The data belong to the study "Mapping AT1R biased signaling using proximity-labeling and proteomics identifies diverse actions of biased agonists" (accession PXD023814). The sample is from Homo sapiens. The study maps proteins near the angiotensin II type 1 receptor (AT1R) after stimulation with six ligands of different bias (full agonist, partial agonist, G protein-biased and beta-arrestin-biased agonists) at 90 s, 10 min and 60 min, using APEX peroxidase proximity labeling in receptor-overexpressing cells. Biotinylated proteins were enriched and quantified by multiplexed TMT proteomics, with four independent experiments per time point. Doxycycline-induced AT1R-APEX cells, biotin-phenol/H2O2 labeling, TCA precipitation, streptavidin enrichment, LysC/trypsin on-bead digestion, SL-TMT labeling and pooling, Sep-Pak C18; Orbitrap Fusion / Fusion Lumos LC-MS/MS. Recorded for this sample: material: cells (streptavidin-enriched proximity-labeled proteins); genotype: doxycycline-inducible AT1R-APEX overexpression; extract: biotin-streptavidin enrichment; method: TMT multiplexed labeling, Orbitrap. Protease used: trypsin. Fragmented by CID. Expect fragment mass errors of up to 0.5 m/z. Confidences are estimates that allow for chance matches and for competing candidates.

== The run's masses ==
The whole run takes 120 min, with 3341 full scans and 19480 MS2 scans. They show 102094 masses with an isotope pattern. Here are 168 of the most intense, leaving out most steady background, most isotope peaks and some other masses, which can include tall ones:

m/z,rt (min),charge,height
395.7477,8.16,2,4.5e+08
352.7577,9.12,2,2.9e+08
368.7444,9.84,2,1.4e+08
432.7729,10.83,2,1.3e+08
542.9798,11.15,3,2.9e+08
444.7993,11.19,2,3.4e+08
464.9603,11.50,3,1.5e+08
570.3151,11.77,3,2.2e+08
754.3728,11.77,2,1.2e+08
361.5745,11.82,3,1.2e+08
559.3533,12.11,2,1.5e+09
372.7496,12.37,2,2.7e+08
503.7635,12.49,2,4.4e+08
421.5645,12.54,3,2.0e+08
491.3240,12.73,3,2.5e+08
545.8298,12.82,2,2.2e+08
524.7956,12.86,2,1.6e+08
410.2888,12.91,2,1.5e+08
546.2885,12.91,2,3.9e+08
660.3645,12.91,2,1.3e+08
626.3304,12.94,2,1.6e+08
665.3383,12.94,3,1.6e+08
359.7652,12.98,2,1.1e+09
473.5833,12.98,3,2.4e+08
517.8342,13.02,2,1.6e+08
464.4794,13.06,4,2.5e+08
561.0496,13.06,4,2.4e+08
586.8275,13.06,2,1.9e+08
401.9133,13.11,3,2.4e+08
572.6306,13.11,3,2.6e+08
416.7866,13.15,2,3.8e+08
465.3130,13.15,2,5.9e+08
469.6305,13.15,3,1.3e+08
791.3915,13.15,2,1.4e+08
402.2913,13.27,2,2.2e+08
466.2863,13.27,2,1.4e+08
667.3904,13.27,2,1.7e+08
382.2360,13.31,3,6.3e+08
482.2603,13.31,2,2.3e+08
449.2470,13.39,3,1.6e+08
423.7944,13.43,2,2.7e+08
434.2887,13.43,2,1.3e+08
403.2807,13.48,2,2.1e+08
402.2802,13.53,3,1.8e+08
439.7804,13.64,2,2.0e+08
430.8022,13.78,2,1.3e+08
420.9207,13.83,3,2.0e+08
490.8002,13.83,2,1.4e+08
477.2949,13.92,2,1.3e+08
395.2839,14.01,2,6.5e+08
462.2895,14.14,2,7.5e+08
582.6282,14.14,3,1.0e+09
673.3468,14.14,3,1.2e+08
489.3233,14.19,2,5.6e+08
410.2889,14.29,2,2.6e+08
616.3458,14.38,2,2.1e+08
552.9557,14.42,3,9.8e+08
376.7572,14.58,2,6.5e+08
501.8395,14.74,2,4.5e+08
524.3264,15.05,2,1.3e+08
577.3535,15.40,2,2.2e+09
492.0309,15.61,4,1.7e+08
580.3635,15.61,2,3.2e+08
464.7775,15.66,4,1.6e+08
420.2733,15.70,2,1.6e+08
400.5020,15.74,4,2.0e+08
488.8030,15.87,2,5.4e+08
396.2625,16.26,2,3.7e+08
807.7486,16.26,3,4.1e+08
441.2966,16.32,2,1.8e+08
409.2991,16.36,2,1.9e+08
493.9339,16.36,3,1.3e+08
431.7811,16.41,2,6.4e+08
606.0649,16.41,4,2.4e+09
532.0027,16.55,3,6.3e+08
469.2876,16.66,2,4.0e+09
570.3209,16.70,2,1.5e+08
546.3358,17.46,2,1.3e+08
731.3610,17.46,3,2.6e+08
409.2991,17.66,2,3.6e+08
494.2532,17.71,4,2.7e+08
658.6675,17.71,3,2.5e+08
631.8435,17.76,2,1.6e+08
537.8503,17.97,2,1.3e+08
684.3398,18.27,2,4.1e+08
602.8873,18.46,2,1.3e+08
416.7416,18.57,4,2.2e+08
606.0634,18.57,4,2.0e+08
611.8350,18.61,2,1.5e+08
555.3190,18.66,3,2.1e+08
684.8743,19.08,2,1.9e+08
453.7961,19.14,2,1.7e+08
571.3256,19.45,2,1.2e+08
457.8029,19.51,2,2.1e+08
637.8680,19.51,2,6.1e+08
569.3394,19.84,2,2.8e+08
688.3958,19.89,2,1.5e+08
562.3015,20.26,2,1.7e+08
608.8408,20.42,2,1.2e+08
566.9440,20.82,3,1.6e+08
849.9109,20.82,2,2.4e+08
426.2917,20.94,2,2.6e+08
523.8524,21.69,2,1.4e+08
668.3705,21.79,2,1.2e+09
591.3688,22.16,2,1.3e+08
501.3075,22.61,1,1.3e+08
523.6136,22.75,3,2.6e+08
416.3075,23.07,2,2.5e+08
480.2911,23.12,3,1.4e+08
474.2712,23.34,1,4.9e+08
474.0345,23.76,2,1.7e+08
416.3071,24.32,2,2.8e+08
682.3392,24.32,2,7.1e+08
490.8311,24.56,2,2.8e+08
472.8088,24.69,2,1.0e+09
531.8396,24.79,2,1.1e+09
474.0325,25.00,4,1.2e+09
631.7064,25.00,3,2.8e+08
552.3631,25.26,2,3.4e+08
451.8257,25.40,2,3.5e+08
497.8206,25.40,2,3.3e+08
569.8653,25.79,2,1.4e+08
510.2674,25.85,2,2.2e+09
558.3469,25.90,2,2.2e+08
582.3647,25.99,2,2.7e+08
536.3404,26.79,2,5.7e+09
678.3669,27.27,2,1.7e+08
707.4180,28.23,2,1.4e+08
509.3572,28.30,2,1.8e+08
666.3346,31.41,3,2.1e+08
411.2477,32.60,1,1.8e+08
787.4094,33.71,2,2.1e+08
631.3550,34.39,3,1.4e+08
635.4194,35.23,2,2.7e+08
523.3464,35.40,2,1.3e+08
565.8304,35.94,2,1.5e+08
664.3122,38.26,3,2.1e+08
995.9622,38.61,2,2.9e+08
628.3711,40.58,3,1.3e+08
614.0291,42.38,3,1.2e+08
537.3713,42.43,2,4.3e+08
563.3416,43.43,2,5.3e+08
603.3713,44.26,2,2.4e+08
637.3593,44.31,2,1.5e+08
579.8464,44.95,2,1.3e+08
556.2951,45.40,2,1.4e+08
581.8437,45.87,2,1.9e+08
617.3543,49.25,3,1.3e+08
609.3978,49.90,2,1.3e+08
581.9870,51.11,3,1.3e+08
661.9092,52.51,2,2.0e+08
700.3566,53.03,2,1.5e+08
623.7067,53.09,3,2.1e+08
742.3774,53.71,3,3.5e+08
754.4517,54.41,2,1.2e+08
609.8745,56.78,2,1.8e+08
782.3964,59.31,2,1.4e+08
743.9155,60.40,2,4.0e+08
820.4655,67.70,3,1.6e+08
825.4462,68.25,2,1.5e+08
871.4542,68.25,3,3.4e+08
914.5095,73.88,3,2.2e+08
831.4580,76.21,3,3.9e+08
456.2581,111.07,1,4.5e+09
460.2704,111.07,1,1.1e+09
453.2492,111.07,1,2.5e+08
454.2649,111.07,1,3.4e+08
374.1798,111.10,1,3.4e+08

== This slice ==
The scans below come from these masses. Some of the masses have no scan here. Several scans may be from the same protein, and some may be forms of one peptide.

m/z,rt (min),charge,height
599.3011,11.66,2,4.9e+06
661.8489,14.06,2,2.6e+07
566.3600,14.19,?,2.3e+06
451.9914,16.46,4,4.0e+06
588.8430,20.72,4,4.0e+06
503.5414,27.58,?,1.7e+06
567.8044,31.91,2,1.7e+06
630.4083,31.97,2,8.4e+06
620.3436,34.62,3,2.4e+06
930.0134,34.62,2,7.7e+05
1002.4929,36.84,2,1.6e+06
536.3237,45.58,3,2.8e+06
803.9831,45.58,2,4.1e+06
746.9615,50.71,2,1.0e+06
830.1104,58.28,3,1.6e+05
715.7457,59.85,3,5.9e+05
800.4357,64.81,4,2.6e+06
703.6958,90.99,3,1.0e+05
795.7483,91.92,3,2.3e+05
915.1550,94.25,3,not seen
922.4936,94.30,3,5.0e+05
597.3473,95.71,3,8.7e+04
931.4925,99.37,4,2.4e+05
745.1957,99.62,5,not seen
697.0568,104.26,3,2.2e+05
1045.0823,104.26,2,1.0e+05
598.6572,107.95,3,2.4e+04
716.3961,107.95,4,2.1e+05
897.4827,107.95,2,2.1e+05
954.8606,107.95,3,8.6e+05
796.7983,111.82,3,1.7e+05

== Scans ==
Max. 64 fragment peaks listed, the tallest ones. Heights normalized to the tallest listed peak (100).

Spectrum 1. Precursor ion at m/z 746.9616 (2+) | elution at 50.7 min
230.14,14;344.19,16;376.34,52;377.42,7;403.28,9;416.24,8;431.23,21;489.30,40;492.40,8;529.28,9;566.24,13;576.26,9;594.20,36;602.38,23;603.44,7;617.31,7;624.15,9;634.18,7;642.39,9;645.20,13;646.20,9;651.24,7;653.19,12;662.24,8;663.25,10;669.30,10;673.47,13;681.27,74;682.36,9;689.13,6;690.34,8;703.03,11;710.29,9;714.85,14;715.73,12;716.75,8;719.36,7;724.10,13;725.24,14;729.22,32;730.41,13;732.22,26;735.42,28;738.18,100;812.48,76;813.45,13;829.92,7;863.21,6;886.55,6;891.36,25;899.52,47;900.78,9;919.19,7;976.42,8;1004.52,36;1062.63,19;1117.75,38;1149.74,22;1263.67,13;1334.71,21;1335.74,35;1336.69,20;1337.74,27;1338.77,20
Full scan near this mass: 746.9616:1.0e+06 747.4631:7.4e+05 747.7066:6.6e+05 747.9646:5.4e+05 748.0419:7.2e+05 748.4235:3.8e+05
First choice: (+229.16)-NSYSPLLLK(+229.16) 99%
Fragment annotation:
y1 376.34
y2 489.30
y3 602.38
y5 812.48
y6 899.52
y7 1062.63
y8 1149.74
b1 344.19
b2 431.23
b3 594.20
b4 681.27
b6 891.36
b7 1004.52
b8 1117.75
b3-H2O 576.26
b4-H2O 663.25
a2 403.28
a3 566.24
a7 976.42
prec-H2O(2+) 738.18
y1 M+1 377.42
y3 M+1 603.44
b4 M+1 682.36
y5 M+1 813.45

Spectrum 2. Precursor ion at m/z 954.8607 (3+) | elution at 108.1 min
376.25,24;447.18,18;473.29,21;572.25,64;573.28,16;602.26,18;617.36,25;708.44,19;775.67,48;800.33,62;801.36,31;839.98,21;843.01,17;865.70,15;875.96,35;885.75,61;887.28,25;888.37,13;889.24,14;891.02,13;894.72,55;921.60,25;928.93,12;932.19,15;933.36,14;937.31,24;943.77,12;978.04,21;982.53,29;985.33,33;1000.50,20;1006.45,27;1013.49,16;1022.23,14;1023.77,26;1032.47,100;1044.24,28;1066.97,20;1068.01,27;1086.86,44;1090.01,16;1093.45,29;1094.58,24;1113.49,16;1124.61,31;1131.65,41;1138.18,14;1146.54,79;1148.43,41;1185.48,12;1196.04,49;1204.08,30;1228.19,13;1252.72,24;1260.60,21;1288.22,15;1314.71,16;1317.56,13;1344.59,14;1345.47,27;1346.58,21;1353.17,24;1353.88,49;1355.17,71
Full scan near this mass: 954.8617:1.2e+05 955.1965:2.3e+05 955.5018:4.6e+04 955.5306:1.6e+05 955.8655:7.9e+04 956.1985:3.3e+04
First choice: (+229.16)-NLDLDSIIAEVK(+229.16)AQYEEIANR 99%
Fragment annotation:
y4 473.29
y5 602.26
y8 1022.23
y9 1093.45
y11(2+) 775.67
y12(2+) 839.98
y13(2+) 875.96
y14(2+) 932.19
y16(2+) 1032.47
y17(2+) 1090.01
y18(2+) 1146.54
y19(2+) 1204.08
y20(2+) 1260.60
b3 572.25
b5 800.33
b6 887.28
b7 1000.50
b8 1113.49
b12(2+) 885.75
b14(2+) 985.33
b15(2+) 1066.97
b17(2+) 1196.04
b20(2+) 1344.59
b7-H2O 982.53
b3 M+1 573.28
b5 M+1 801.36
b6 M+1 888.37
y9 M+1 1094.58

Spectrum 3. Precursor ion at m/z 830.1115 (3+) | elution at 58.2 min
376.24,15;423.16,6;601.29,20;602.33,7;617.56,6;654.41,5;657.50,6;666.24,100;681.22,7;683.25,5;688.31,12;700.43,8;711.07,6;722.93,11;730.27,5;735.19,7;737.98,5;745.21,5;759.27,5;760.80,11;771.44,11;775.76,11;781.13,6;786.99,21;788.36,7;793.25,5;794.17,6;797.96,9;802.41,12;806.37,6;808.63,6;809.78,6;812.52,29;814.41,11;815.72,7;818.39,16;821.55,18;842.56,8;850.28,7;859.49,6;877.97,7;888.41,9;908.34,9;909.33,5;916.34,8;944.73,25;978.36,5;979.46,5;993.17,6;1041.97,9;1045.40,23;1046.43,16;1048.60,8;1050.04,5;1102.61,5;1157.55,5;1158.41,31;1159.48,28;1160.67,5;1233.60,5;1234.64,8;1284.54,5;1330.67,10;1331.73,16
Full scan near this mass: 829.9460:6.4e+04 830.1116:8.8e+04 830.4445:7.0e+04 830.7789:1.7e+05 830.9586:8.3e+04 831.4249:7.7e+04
First choice: (+229.16)-TEVEVEELPPIDHGIPITDR 99%
Fragment annotation:
y5 601.29
y7 771.44
y8 908.34
y11 1233.60
y12 1330.67
y12(2+) 666.24
y14(2+) 786.99
b4 688.31
b6 916.34
b7 1045.40
b8 1158.41
b13(2+) 859.49
b15(2+) 944.73
b16(2+) 993.17
b19(2+) 1157.55
b14(2+) or a6 888.41
y5 M+1 602.33
y8 M+1 909.33
b7 M+1 1046.43
b8 M+1 1159.48

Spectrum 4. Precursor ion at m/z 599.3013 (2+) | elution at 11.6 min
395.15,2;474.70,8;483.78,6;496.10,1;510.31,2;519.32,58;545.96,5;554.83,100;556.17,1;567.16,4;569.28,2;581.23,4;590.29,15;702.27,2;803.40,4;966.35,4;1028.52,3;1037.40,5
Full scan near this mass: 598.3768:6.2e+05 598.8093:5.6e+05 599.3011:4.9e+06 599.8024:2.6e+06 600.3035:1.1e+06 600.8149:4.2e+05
First choice: (+229.16)-NEGTATYAAA 90%
Fragment annotation:
y4 395.15
y6 567.16
b5 702.27
b6 803.40
b7 966.35
b8 1037.40
prec-H2O(2+) 590.29

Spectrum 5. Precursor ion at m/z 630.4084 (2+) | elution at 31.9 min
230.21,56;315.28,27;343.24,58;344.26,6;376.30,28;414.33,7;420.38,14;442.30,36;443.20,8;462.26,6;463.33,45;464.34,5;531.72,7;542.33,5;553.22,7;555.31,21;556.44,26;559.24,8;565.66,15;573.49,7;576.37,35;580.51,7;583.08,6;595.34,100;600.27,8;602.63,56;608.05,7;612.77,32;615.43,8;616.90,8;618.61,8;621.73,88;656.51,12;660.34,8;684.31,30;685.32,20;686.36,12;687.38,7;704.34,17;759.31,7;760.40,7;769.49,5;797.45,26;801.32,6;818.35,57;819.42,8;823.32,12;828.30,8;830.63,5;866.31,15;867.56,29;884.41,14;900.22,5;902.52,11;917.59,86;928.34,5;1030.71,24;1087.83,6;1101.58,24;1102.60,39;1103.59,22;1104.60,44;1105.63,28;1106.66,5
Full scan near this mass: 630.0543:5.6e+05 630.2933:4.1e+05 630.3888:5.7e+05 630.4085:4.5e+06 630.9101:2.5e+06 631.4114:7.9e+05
First choice: (+229.16)-IVNQLSK(+229.16) 99%
Fragment annotation:
y1 376.30
y2 463.33
y3 576.37
y4 704.34
y5 818.35
y6 917.59
b1 343.24
b2 442.30
b3 556.44
b4 684.31
b5 797.45
b6 884.41
b6-NH3 867.56
a1 315.28
a2 414.33
a5 769.49
prec-H2O(2+) 621.73
b2 M+1 443.20
y2 M+1 464.34
y5 M+1 819.42

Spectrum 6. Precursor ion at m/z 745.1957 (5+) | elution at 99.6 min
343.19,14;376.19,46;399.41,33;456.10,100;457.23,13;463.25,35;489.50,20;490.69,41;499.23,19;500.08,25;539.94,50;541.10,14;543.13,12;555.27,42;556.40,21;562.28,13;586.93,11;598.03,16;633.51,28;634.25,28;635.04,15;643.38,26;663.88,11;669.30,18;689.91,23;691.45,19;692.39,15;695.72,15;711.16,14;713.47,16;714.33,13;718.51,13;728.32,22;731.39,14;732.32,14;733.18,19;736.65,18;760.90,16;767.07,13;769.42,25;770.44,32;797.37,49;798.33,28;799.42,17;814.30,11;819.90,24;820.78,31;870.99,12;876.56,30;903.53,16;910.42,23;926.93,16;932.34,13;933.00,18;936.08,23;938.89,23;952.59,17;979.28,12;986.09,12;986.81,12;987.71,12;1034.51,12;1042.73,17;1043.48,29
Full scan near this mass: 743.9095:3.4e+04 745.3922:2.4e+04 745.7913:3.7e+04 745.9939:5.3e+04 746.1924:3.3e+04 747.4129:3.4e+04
First choice: (+229.16)-ILVNQLSVDDVNVLTC(+57.02)ATGTLSNLTC(+57.02)NNSK(+229.16) 99%
Fragment annotation:
y1 376.19
y2 463.25
y16(2+) 986.09
b1 343.19
b2 456.10
b3 555.27
b4 669.30
b5 797.37
b6 910.42
b12(2+) 770.44
b14(2+) 876.56
a5 or y12(2+) 769.42
b17(2+) or y17(2+) 1042.73
b2 M+1 457.23
b5 M+1 798.33

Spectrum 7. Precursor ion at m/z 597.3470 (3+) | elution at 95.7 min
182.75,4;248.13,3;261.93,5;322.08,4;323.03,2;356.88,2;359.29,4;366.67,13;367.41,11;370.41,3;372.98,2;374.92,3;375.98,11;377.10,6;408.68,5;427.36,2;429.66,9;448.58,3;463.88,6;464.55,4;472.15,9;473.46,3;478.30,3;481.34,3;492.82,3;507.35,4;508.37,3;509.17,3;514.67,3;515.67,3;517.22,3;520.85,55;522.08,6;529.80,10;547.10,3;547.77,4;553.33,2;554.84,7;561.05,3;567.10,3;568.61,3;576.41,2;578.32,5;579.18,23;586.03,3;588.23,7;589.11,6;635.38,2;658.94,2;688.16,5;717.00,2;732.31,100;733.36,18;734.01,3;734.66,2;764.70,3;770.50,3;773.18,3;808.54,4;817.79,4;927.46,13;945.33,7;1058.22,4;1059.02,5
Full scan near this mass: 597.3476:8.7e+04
First choice: (+229.16)-EESILGSIPLLSFR 99%
Fragment annotation:
y2 322.08
y6 732.31
y6(2+) 366.67
b4 688.16
b6(2+) 429.66
b7 945.33
b8(2+) 529.80
b7-H2O 927.46
b8-H2O(2+) 520.85
a3 547.10
y6 M+1 733.36

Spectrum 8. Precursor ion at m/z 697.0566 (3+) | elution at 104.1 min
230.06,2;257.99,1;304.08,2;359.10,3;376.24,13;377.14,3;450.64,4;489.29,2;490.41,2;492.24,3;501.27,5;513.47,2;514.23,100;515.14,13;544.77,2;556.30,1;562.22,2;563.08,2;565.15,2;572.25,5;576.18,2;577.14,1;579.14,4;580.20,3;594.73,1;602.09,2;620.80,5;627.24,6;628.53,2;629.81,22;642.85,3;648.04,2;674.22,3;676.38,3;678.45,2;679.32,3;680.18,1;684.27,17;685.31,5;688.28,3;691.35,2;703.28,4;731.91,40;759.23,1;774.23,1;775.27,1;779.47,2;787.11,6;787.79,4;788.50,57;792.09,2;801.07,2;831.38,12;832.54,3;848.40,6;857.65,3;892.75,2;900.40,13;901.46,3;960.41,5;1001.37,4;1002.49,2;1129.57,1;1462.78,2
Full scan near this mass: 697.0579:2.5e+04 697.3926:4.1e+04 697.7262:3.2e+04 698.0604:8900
First choice: (+229.16)-MALELLTQEFGIPIER 99%
Fragment annotation:
y2 304.08
y4 514.23
y5 627.24
y6 684.27
y7 831.38
y8 960.41
b4 674.22
b6 900.40
b7 1001.37
b8 1129.57
b9(2+) 629.81
b10(2+) 703.28
b11(2+) 731.91
b12(2+) 788.50
y11-H2O(2+) 642.85
b9-H2O(2+) 620.80
y4 M+1 515.14
y6 M+1 685.31
y7 M+1 832.54
b6 M+1 901.46
b7 M+1 1002.49

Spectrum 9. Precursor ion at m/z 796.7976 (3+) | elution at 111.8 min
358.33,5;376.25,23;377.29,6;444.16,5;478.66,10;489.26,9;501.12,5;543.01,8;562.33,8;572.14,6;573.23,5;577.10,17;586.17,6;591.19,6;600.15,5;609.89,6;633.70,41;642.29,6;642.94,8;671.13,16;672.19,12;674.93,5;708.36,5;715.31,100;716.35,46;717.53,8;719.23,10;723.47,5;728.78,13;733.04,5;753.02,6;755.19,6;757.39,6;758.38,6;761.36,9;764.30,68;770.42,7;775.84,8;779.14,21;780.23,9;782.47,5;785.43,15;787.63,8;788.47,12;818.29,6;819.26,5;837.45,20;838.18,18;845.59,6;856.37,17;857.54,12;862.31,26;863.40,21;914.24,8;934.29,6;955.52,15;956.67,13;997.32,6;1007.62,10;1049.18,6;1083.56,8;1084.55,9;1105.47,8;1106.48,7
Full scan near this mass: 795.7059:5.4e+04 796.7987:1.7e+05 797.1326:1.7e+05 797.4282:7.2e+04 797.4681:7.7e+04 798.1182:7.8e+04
First choice: (+229.16)-TLVDVVVQSLGDAFPELK(+229.16) 99%
Fragment annotation:
y1 376.25
y2 489.26
y4 715.31
y5 862.31
y8 1105.47
y9(2+) 609.89
b2 444.16
b5 757.39
b6 856.37
b7 955.52
b8 1083.56
b10(2+) 642.29
b11(2+) 671.13
b12(2+) 728.78
b13(2+) 764.30
b14(2+) 837.45
y1 M+1 377.29
y4 M+1 716.35

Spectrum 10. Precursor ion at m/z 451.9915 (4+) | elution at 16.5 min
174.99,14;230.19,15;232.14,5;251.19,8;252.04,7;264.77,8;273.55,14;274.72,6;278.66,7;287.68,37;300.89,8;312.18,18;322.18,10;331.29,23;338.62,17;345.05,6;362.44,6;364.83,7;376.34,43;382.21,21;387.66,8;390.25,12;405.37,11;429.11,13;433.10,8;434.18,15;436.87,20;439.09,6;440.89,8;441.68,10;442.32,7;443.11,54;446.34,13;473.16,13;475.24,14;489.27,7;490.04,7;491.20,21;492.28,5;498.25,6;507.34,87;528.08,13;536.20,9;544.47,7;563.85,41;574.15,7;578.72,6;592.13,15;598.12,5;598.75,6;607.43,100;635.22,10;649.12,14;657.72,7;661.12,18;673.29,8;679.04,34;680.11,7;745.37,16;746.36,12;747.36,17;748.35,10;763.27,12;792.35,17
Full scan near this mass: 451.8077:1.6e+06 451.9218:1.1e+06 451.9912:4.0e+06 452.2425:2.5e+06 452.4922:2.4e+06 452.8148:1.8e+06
First choice: (+229.16)-C(+57.02)TTSILHNLSHHR 99%
Fragment annotation:
y1 174.99
y2 312.18
y4 536.20
y5 649.12
y6 763.27
y6(2+) 382.21
y7(3+) 300.89
y8(2+) 507.34
y8(3+) 338.62
y9(2+) 563.85
y9(3+) 376.34
y10(2+) 607.43
y10(3+) 405.37
y11(2+) 657.72
b1 390.25
b2 491.20
b3 592.13
b5 792.35
b8(2+) 578.72
b9(2+) 635.22
b11(2+) 747.36
b2-H2O 473.16
b3-H2O 574.15
b4-H2O 661.12
b10(2+) or b4 679.04
b2 M+1 492.28

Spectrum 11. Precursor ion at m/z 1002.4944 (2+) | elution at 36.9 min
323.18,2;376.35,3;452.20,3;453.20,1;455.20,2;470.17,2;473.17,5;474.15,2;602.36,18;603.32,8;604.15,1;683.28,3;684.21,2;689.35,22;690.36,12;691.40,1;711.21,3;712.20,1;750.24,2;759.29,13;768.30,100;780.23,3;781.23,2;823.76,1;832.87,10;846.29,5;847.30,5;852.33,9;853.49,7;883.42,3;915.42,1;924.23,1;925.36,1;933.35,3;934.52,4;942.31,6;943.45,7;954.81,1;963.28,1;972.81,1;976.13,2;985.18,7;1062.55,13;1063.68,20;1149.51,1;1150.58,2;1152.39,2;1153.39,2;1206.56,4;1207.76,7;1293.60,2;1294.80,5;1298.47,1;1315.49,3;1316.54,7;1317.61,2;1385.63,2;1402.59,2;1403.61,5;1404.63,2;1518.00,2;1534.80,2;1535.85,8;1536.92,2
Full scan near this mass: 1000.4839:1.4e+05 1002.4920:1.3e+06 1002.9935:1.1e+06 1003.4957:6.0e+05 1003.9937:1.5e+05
First choice: no reliable match

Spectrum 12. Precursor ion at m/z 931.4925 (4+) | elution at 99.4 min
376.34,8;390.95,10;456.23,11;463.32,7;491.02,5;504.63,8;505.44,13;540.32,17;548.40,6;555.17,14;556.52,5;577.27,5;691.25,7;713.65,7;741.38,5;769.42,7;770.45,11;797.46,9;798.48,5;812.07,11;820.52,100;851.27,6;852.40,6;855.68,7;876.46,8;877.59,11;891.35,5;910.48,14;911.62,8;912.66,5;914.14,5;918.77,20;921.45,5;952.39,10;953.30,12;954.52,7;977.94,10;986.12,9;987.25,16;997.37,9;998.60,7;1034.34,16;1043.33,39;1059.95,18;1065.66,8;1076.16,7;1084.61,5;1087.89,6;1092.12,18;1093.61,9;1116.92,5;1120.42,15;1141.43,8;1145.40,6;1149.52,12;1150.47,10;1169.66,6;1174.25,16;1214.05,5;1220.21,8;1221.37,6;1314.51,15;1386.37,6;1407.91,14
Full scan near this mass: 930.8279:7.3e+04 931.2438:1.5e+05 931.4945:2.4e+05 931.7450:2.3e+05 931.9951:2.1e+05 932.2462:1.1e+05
First choice: (+229.16)-ILVN(+0.98)QLSVDDVNVLTC(+57.02)ATGTLSNLTC(+57.02)NNSK(+229.16) 30%; alternatively (+229.16)-ILVNQLSVDDVN(+0.98)VLTC(+57.02)ATGTLSNLTC(+57.02)NNSK(+229.16) 20%; alternatively (+229.16)-ILVNQ(+0.98)LSVDDVNVLTC(+57.02)ATGTLSNLTC(+57.02)NNSK(+229.16) 15%; alternatively (+229.16)-ILVNQLSVDDVNVLTC(+57.02)ATGTLSNLTC(+57.02)NNSK(+229.16) selected as M+1 15%
Fragment annotation for the first candidate:
y1 376.34
y2 463.32
y3 577.27
y4 691.25
y5 851.27
y6 952.39
y7 1065.66
y12(2+) 769.42
y16(2+) 986.12
y18(2+) 1092.12
y19(2+) 1149.52
b2 456.23
b3 555.17
b17(2+) 1043.33
b18(2+) 1093.61
b24(2+) 1386.37
b18-H2O(2+) 1084.61
b21-H2O(2+) 1220.21
a5 770.45

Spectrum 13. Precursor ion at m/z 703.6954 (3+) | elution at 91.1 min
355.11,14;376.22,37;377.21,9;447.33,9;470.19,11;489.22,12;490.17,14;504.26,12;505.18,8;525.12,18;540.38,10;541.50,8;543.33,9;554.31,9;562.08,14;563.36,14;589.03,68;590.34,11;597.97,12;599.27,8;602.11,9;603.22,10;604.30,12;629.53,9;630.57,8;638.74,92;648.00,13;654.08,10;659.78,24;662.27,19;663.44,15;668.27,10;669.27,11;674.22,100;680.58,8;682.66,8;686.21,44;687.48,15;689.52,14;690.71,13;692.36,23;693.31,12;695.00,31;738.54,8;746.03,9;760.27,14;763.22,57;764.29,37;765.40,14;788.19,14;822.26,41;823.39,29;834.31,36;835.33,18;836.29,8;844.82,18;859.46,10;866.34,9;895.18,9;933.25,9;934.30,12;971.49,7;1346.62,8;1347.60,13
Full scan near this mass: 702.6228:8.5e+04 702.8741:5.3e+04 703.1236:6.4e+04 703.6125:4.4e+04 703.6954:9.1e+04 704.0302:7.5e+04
First choice: (+229.16)-LGYVC(+57.02)PQEVAPMLQQF 90%
Fragment annotation:
y6 763.22
y7 834.31
y8 933.25
b3 563.36
b4 662.27
b5 822.26
b8(2+) 589.03
b9(2+) 638.74
b10 1346.62
b10(2+) 674.22
b13(2+) 844.82
y7 M+1 835.33

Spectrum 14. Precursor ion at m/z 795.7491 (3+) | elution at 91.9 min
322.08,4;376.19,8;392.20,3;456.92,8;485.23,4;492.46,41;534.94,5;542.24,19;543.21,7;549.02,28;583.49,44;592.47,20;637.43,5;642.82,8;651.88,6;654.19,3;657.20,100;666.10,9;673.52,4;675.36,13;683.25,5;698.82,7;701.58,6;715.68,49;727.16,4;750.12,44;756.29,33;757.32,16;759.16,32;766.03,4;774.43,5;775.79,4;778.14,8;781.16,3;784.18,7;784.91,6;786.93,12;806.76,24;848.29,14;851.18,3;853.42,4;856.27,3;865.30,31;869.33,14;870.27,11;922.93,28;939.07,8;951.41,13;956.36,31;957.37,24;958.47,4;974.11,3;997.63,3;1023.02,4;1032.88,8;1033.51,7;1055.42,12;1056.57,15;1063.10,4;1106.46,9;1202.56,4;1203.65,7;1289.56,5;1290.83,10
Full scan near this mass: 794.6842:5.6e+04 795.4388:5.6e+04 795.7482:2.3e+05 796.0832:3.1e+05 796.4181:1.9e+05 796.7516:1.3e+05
First choice: (+229.16)-LSSHEEALSFVSLVDGYFR 99%
Fragment annotation:
y2 322.08
y3 485.23
y4 542.24
y5 657.20
y6 756.29
y7 869.33
y8 956.36
y9 1055.42
y10 1202.56
y11 1289.56
b4 654.19
b5(2+) 392.20
b6(2+) 456.92
b7(2+) 492.46
b8(2+) 549.02
b9(2+) 592.47
b10(2+) 666.10
b11(2+) 715.68
b12(2+) 759.16
b14(2+) 865.30
b15(2+) 922.93
b16(2+) 951.41
b18(2+) 1106.46
b9-H2O(2+) 583.49
y4 M+1 543.21
y6 M+1 757.32
y8 M+1 957.37

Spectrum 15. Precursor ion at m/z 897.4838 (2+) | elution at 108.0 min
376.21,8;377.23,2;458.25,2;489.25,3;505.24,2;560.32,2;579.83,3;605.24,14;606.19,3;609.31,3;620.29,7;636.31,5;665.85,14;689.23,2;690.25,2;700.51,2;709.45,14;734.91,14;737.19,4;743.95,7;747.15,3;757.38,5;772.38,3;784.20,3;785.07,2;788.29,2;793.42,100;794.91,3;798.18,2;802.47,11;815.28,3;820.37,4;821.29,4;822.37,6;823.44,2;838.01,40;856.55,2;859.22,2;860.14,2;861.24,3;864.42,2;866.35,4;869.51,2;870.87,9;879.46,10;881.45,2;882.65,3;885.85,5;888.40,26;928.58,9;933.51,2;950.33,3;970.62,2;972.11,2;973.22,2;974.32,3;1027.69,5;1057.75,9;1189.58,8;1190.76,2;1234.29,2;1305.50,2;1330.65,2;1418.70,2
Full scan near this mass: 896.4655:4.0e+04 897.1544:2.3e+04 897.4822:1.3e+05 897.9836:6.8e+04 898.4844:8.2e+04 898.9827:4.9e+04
First choice: (+229.16)-DLFPLLEC(+57.02)LSSVAT 90%
Fragment annotation:
y7 737.19
y8 866.35
b2 458.25
b3 605.24
b5 815.28
b6 928.58
b7 1057.75
b9 1330.65
prec-H2O(2+) 888.40
b3 M+1 606.19

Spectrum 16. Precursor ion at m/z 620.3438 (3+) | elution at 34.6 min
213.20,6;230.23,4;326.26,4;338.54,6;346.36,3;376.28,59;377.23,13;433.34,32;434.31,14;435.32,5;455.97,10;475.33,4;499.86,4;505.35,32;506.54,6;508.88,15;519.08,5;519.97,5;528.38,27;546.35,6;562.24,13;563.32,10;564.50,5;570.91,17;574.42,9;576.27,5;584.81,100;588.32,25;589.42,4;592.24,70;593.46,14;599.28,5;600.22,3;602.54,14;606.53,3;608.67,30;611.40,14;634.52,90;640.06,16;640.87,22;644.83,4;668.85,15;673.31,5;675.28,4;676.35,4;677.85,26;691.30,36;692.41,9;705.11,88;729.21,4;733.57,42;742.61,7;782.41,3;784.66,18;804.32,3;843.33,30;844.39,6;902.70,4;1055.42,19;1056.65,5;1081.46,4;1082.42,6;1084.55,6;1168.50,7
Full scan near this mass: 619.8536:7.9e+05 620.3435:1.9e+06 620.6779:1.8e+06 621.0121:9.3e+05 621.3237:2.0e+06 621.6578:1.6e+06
First choice: (+229.16)-LEEQNPDIVSEK(+229.16) 99%
Fragment annotation:
y1 376.28
y2 505.35
y3 592.24
y4 691.30
y5 804.32
y7(2+) 508.88
b4 729.21
b5 843.33
b7 1055.42
b7(2+) 528.38
b8 1168.50
b8(2+) 584.81
b9(2+) 634.52
b10(2+) 677.85
y4-H2O 673.31
b10-H2O(2+) 668.85
b11-H2O(2+) 733.57
y1 M+1 377.23
y2 M+1 506.54
y4 M+1 692.41
b5 M+1 844.39

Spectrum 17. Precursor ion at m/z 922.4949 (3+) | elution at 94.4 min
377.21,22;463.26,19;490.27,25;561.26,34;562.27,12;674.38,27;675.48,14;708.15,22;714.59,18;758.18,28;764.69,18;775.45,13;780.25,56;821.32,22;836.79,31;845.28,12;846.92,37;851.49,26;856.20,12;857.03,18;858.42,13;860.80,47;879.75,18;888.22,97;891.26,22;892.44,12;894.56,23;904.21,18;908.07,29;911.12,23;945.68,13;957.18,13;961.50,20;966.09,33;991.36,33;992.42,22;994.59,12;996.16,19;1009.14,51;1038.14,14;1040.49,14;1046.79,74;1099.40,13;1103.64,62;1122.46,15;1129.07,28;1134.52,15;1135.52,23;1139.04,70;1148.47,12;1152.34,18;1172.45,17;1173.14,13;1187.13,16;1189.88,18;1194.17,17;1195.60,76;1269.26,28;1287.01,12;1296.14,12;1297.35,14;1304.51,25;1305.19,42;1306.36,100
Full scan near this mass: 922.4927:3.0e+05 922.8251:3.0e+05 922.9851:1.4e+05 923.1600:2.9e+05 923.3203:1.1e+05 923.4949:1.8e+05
First choice: (+229.16)-FLAITTDC(+57.02)LQLLAYGNQESK(+229.16) plus a sodium ion in place of a proton (+21.982 Da), site not determined 45%; alternatively (+229.16)-FLAITTDC(+57.02)LQILAYGNQESK(+229.16) and a sodium ion in place of a proton (+21.982 Da), position not fixed by the fragments 45%
The sequence fits with Ile and with Leu.
Fragment annotation for the first candidate:
y2 463.26
y6 891.26
y14(2+) 945.68
y15(2+) 996.16
y16(2+) 1046.79
y18(2+) 1139.04
b1 377.21
b2 490.27
b3 561.26
b4 674.38
b5 775.45
b10(2+) 708.15
b11(2+) 764.69
b18(2+) 1152.34
b6-H2O 858.42
b19(2+) or y19(2+) 1195.60
b3 M+1 562.27
b4 M+1 675.48
y6 M+1 892.44

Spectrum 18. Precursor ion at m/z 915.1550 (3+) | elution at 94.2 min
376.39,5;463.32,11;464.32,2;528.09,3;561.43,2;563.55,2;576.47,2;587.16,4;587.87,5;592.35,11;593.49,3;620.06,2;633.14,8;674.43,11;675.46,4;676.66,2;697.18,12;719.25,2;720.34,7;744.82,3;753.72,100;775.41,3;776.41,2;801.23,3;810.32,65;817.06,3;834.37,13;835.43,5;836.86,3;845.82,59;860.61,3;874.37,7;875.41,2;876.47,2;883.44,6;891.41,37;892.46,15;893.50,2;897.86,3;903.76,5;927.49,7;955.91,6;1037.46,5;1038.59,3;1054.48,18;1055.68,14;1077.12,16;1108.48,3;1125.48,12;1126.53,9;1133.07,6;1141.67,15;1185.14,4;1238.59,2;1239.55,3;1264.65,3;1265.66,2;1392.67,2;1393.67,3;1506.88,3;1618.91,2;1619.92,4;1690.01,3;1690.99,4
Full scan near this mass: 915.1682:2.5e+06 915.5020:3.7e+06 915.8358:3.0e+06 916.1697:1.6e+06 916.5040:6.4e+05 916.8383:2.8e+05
First choice: (+229.16)-FLAITTDC(+57.02)LQILAYGNQESK(+229.16) 45%; alternatively (+229.16)-FLAITTDC(+57.02)LQLLAYGNQESK(+229.16) 45%
The sequence fits with Ile and with Leu.
Fragment annotation for the first candidate:
y2 463.32
y3 592.35
y4 720.34
y5 834.37
y6 891.41
y7 1054.48
y8 1125.48
y9 1238.59
b3 561.43
b4 674.43
b5 775.41
b9 1264.65
b10 1392.67
b10(2+) 697.18
b11(2+) 753.72
b12 1618.91
b12(2+) 810.32
b13 1690.01
b13(2+) 845.82
y6-NH3 874.37
y7-NH3 1037.46
y8-NH3 1108.48
y2 M+1 464.32
y3 M+1 593.49
b4 M+1 675.46
y5 M+1 835.43
y6-NH3 M+1 875.41
y6 M+1 892.46
y7-NH3 M+1 1038.59
y7 M+1 1055.68
y8 M+1 1126.53
b9 M+1 1265.66

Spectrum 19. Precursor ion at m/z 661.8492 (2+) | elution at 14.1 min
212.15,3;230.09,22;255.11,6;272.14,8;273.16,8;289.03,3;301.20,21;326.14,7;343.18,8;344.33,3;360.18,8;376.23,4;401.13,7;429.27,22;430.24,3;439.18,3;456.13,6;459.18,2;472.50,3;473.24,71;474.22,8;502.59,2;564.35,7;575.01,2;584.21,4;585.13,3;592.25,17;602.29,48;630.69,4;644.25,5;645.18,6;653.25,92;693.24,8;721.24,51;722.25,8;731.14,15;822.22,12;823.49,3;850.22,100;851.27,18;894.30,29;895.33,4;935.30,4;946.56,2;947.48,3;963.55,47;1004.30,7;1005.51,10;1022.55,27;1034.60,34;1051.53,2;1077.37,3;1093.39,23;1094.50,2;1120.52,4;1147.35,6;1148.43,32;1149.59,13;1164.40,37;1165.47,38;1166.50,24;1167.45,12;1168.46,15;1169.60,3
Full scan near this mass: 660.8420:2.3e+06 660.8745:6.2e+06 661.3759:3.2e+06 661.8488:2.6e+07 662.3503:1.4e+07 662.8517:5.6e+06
Relative to scan 2, this peptide measures about 1539.88 Da lighter. Shared peaks include scan 2's y4, y5 and y8.
First choice: (+229.16)-AQYEEIANR 99%
Fragment annotation:
y2 289.03
y3 360.18
y4 473.24
y5 602.29
y6 731.14
y7 894.30
y8 1022.55
b1 301.20
b2 429.27
b3 592.25
b4 721.24
b5 850.22
b6 963.55
b7 1034.60
b8 1148.43
y2-NH3 272.14
y3-NH3 343.18
y4-NH3 456.13
y5-H2O 584.21
y8-H2O 1004.30
y8-NH3 1005.51
b6-NH3 946.56
a2 401.13
a3 564.35
a4 693.24
a8 1120.52
b2 M+1 430.24
y4 M+1 474.22
b4 M+1 722.25
b5 M+1 851.27
y7 M+1 895.33
b8 M+1 1149.59

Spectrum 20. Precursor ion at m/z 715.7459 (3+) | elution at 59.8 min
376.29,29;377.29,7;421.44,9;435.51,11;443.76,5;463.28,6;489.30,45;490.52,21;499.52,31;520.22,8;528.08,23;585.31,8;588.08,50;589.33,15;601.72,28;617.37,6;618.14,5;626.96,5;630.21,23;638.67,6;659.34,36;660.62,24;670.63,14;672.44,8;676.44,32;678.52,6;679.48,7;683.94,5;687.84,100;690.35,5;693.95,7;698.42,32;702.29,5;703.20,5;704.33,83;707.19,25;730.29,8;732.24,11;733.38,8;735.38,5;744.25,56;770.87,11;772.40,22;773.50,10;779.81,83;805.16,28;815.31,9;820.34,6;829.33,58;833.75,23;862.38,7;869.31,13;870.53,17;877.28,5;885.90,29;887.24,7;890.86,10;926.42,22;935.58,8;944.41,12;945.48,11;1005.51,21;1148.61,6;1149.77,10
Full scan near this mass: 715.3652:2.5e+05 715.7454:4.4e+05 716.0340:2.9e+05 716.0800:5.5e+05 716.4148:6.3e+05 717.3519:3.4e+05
First choice: (+229.16)-QVQFHQGFGDLAVLK(+229.16) 99%
Fragment annotation:
y1 376.29
y2 489.30
y4 659.34
y5 772.40
y7 944.41
y9 1148.61
y11(2+) 707.19
b3 585.31
b4 732.24
b5 869.31
b6(2+) 499.52
b7(2+) 528.08
b8(2+) 601.72
b10(2+) 687.84
b11(2+) 744.25
b12(2+) 779.81
b13(2+) 829.33
y6-NH3 870.53
y11-H2O(2+) 698.42
a4 704.33
y1 M+1 377.29
y5 M+1 773.50

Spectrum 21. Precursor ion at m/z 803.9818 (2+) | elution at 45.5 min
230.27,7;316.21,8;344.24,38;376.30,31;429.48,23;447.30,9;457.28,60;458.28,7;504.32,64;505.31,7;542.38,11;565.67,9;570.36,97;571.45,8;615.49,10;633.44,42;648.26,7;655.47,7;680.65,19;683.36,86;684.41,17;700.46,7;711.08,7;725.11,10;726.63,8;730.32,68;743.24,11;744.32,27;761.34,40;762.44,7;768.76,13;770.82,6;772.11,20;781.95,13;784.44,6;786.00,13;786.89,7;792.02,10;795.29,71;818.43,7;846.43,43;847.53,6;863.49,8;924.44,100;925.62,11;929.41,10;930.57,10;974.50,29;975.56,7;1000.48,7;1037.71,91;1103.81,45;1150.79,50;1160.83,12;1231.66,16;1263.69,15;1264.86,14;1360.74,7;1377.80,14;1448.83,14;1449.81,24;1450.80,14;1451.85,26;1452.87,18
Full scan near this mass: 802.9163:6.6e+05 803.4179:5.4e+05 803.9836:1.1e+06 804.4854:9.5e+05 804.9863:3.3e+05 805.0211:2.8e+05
First choice: (+229.16)-NLLLYQEGAK(+229.16) 99%
Fragment annotation:
y1 376.30
y2 447.30
y3 504.32
y4 633.44
y5 761.34
y6 924.44
y7 1037.71
y8 1150.79
y9 1263.69
b1 344.24
b2 457.28
b3 570.36
b4 683.36
b5 846.43
b6 974.50
b7 1103.81
b8 1160.83
b9 1231.66
y4-H2O 615.49
y5-NH3 744.32
a1 316.21
a3 542.38
a4 655.47
a5 818.43
a2 or y2-H2O 429.48
prec-H2O(2+) 795.29
b2 M+1 458.28
y3 M+1 505.31
b3 M+1 571.45
b4 M+1 684.41
y5 M+1 762.44
b5 M+1 847.53
y6 M+1 925.62
b6 M+1 975.56
y9 M+1 1264.86

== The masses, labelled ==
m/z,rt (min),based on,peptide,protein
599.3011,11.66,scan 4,(+229.16)-NEGTATYAAA,JUP
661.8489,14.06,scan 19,(+229.16)-AQYEEIANR,"KRT5 (or a close relative), a contaminant"
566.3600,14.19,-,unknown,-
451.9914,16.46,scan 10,(+229.16)-C(+57.02)TTSILHNLSHHR,JUP
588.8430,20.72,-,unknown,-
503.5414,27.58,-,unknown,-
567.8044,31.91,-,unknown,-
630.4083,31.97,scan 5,(+229.16)-IVNQLSK(+229.16),JUP
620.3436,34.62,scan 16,(+229.16)-LEEQNPDIVSEK(+229.16),JAK1
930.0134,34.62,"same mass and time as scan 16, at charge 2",(+229.16)-LEEQNPDIVSEK(+229.16),JAK1
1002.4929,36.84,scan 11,unknown,-
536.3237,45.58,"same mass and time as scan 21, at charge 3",(+229.16)-NLLLYQEGAK(+229.16),JUP
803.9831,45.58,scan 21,(+229.16)-NLLLYQEGAK(+229.16),JUP
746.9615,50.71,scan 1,(+229.16)-NSYSPLLLK(+229.16),NPC1
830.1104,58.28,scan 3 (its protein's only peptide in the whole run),(+229.16)-TEVEVEELPPIDHGIPITDR,IMPACT (rests on one peptide)
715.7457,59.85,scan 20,(+229.16)-QVQFHQGFGDLAVLK(+229.16),MYO1E
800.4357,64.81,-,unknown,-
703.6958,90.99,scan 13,(+229.16)-LGYVC(+57.02)PQEVAPMLQQF,TNPO1 (or a close relative)
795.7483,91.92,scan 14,(+229.16)-LSSHEEALSFVSLVDGYFR,JAK1
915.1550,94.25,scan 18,(+229.16)-FLAITTDC(+57.02)LQILAYGNQESK(+229.16) (I or L uncertain),JUP (or a close relative)
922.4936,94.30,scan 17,(+229.16)-FLAITTDC(+57.02)LQLLAYGNQESK(+229.16) with a sodium ion in place of a proton (+21.982 Da); the site is not settled (I or L uncertain),JUP (or a close relative)
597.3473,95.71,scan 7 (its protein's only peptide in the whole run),(+229.16)-EESILGSIPLLSFR,PLEKHA6 (rests on one peptide)
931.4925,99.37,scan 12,(+229.16)-ILVN(+0.98)QLSVDDVNVLTC(+57.02)ATGTLSNLTC(+57.02)NNSK(+229.16) (modification uncertain),JUP
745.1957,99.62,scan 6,(+229.16)-ILVNQLSVDDVNVLTC(+57.02)ATGTLSNLTC(+57.02)NNSK(+229.16),JUP
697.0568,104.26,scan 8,(+229.16)-MALELLTQEFGIPIER,AARS1
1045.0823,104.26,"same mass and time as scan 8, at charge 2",(+229.16)-MALELLTQEFGIPIER,AARS1
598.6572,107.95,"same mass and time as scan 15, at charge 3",(+229.16)-DLFPLLEC(+57.02)LSSVAT,TNPO1 (or a close relative)
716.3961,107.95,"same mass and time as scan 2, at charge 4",(+229.16)-NLDLDSIIAEVK(+229.16)AQYEEIANR,"KRT5 (or a close relative), a contaminant"
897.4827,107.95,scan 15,(+229.16)-DLFPLLEC(+57.02)LSSVAT,TNPO1 (or a close relative)
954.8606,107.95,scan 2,(+229.16)-NLDLDSIIAEVK(+229.16)AQYEEIANR,"KRT5 (or a close relative), a contaminant"
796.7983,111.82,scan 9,(+229.16)-TLVDVVVQSLGDAFPELK(+229.16),AARS1

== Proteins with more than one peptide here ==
- Scans 2 and 19: 2 peptides of Keratin, type II cytoskeletal 5 (KRT5, P13647), a common contaminant. These scans cover residues 332-352 of its 590 residues.
- Scans 4, 5, 6, 10, 12, 17, 18 and 21: 7 peptides of Junction plakoglobin (JUP, P14923). These scans cover residues 165-171, 204-216, 252-261, 284-303, 395-424 and 638-647 of its 745 residues. 2 of the peptides could also come from a close relative.
- Scans 8 and 9: 2 peptides of Alanine--tRNA ligase, cytoplasmic (AARS1, P49588). These scans cover residues 117-132 and 348-365 of its 968 residues.
- Scans 13 and 15: 2 peptides of Transportin-1 (TNPO1, Q92973). These scans cover residues 590-603 and 786-801 of its 898 residues. Each could also come from a close relative.
- Scans 14 and 16: 2 peptides of Tyrosine-protein kinase JAK1 (JAK1, P23458). These scans cover residues 396-414 and 848-859 of its 1154 residues.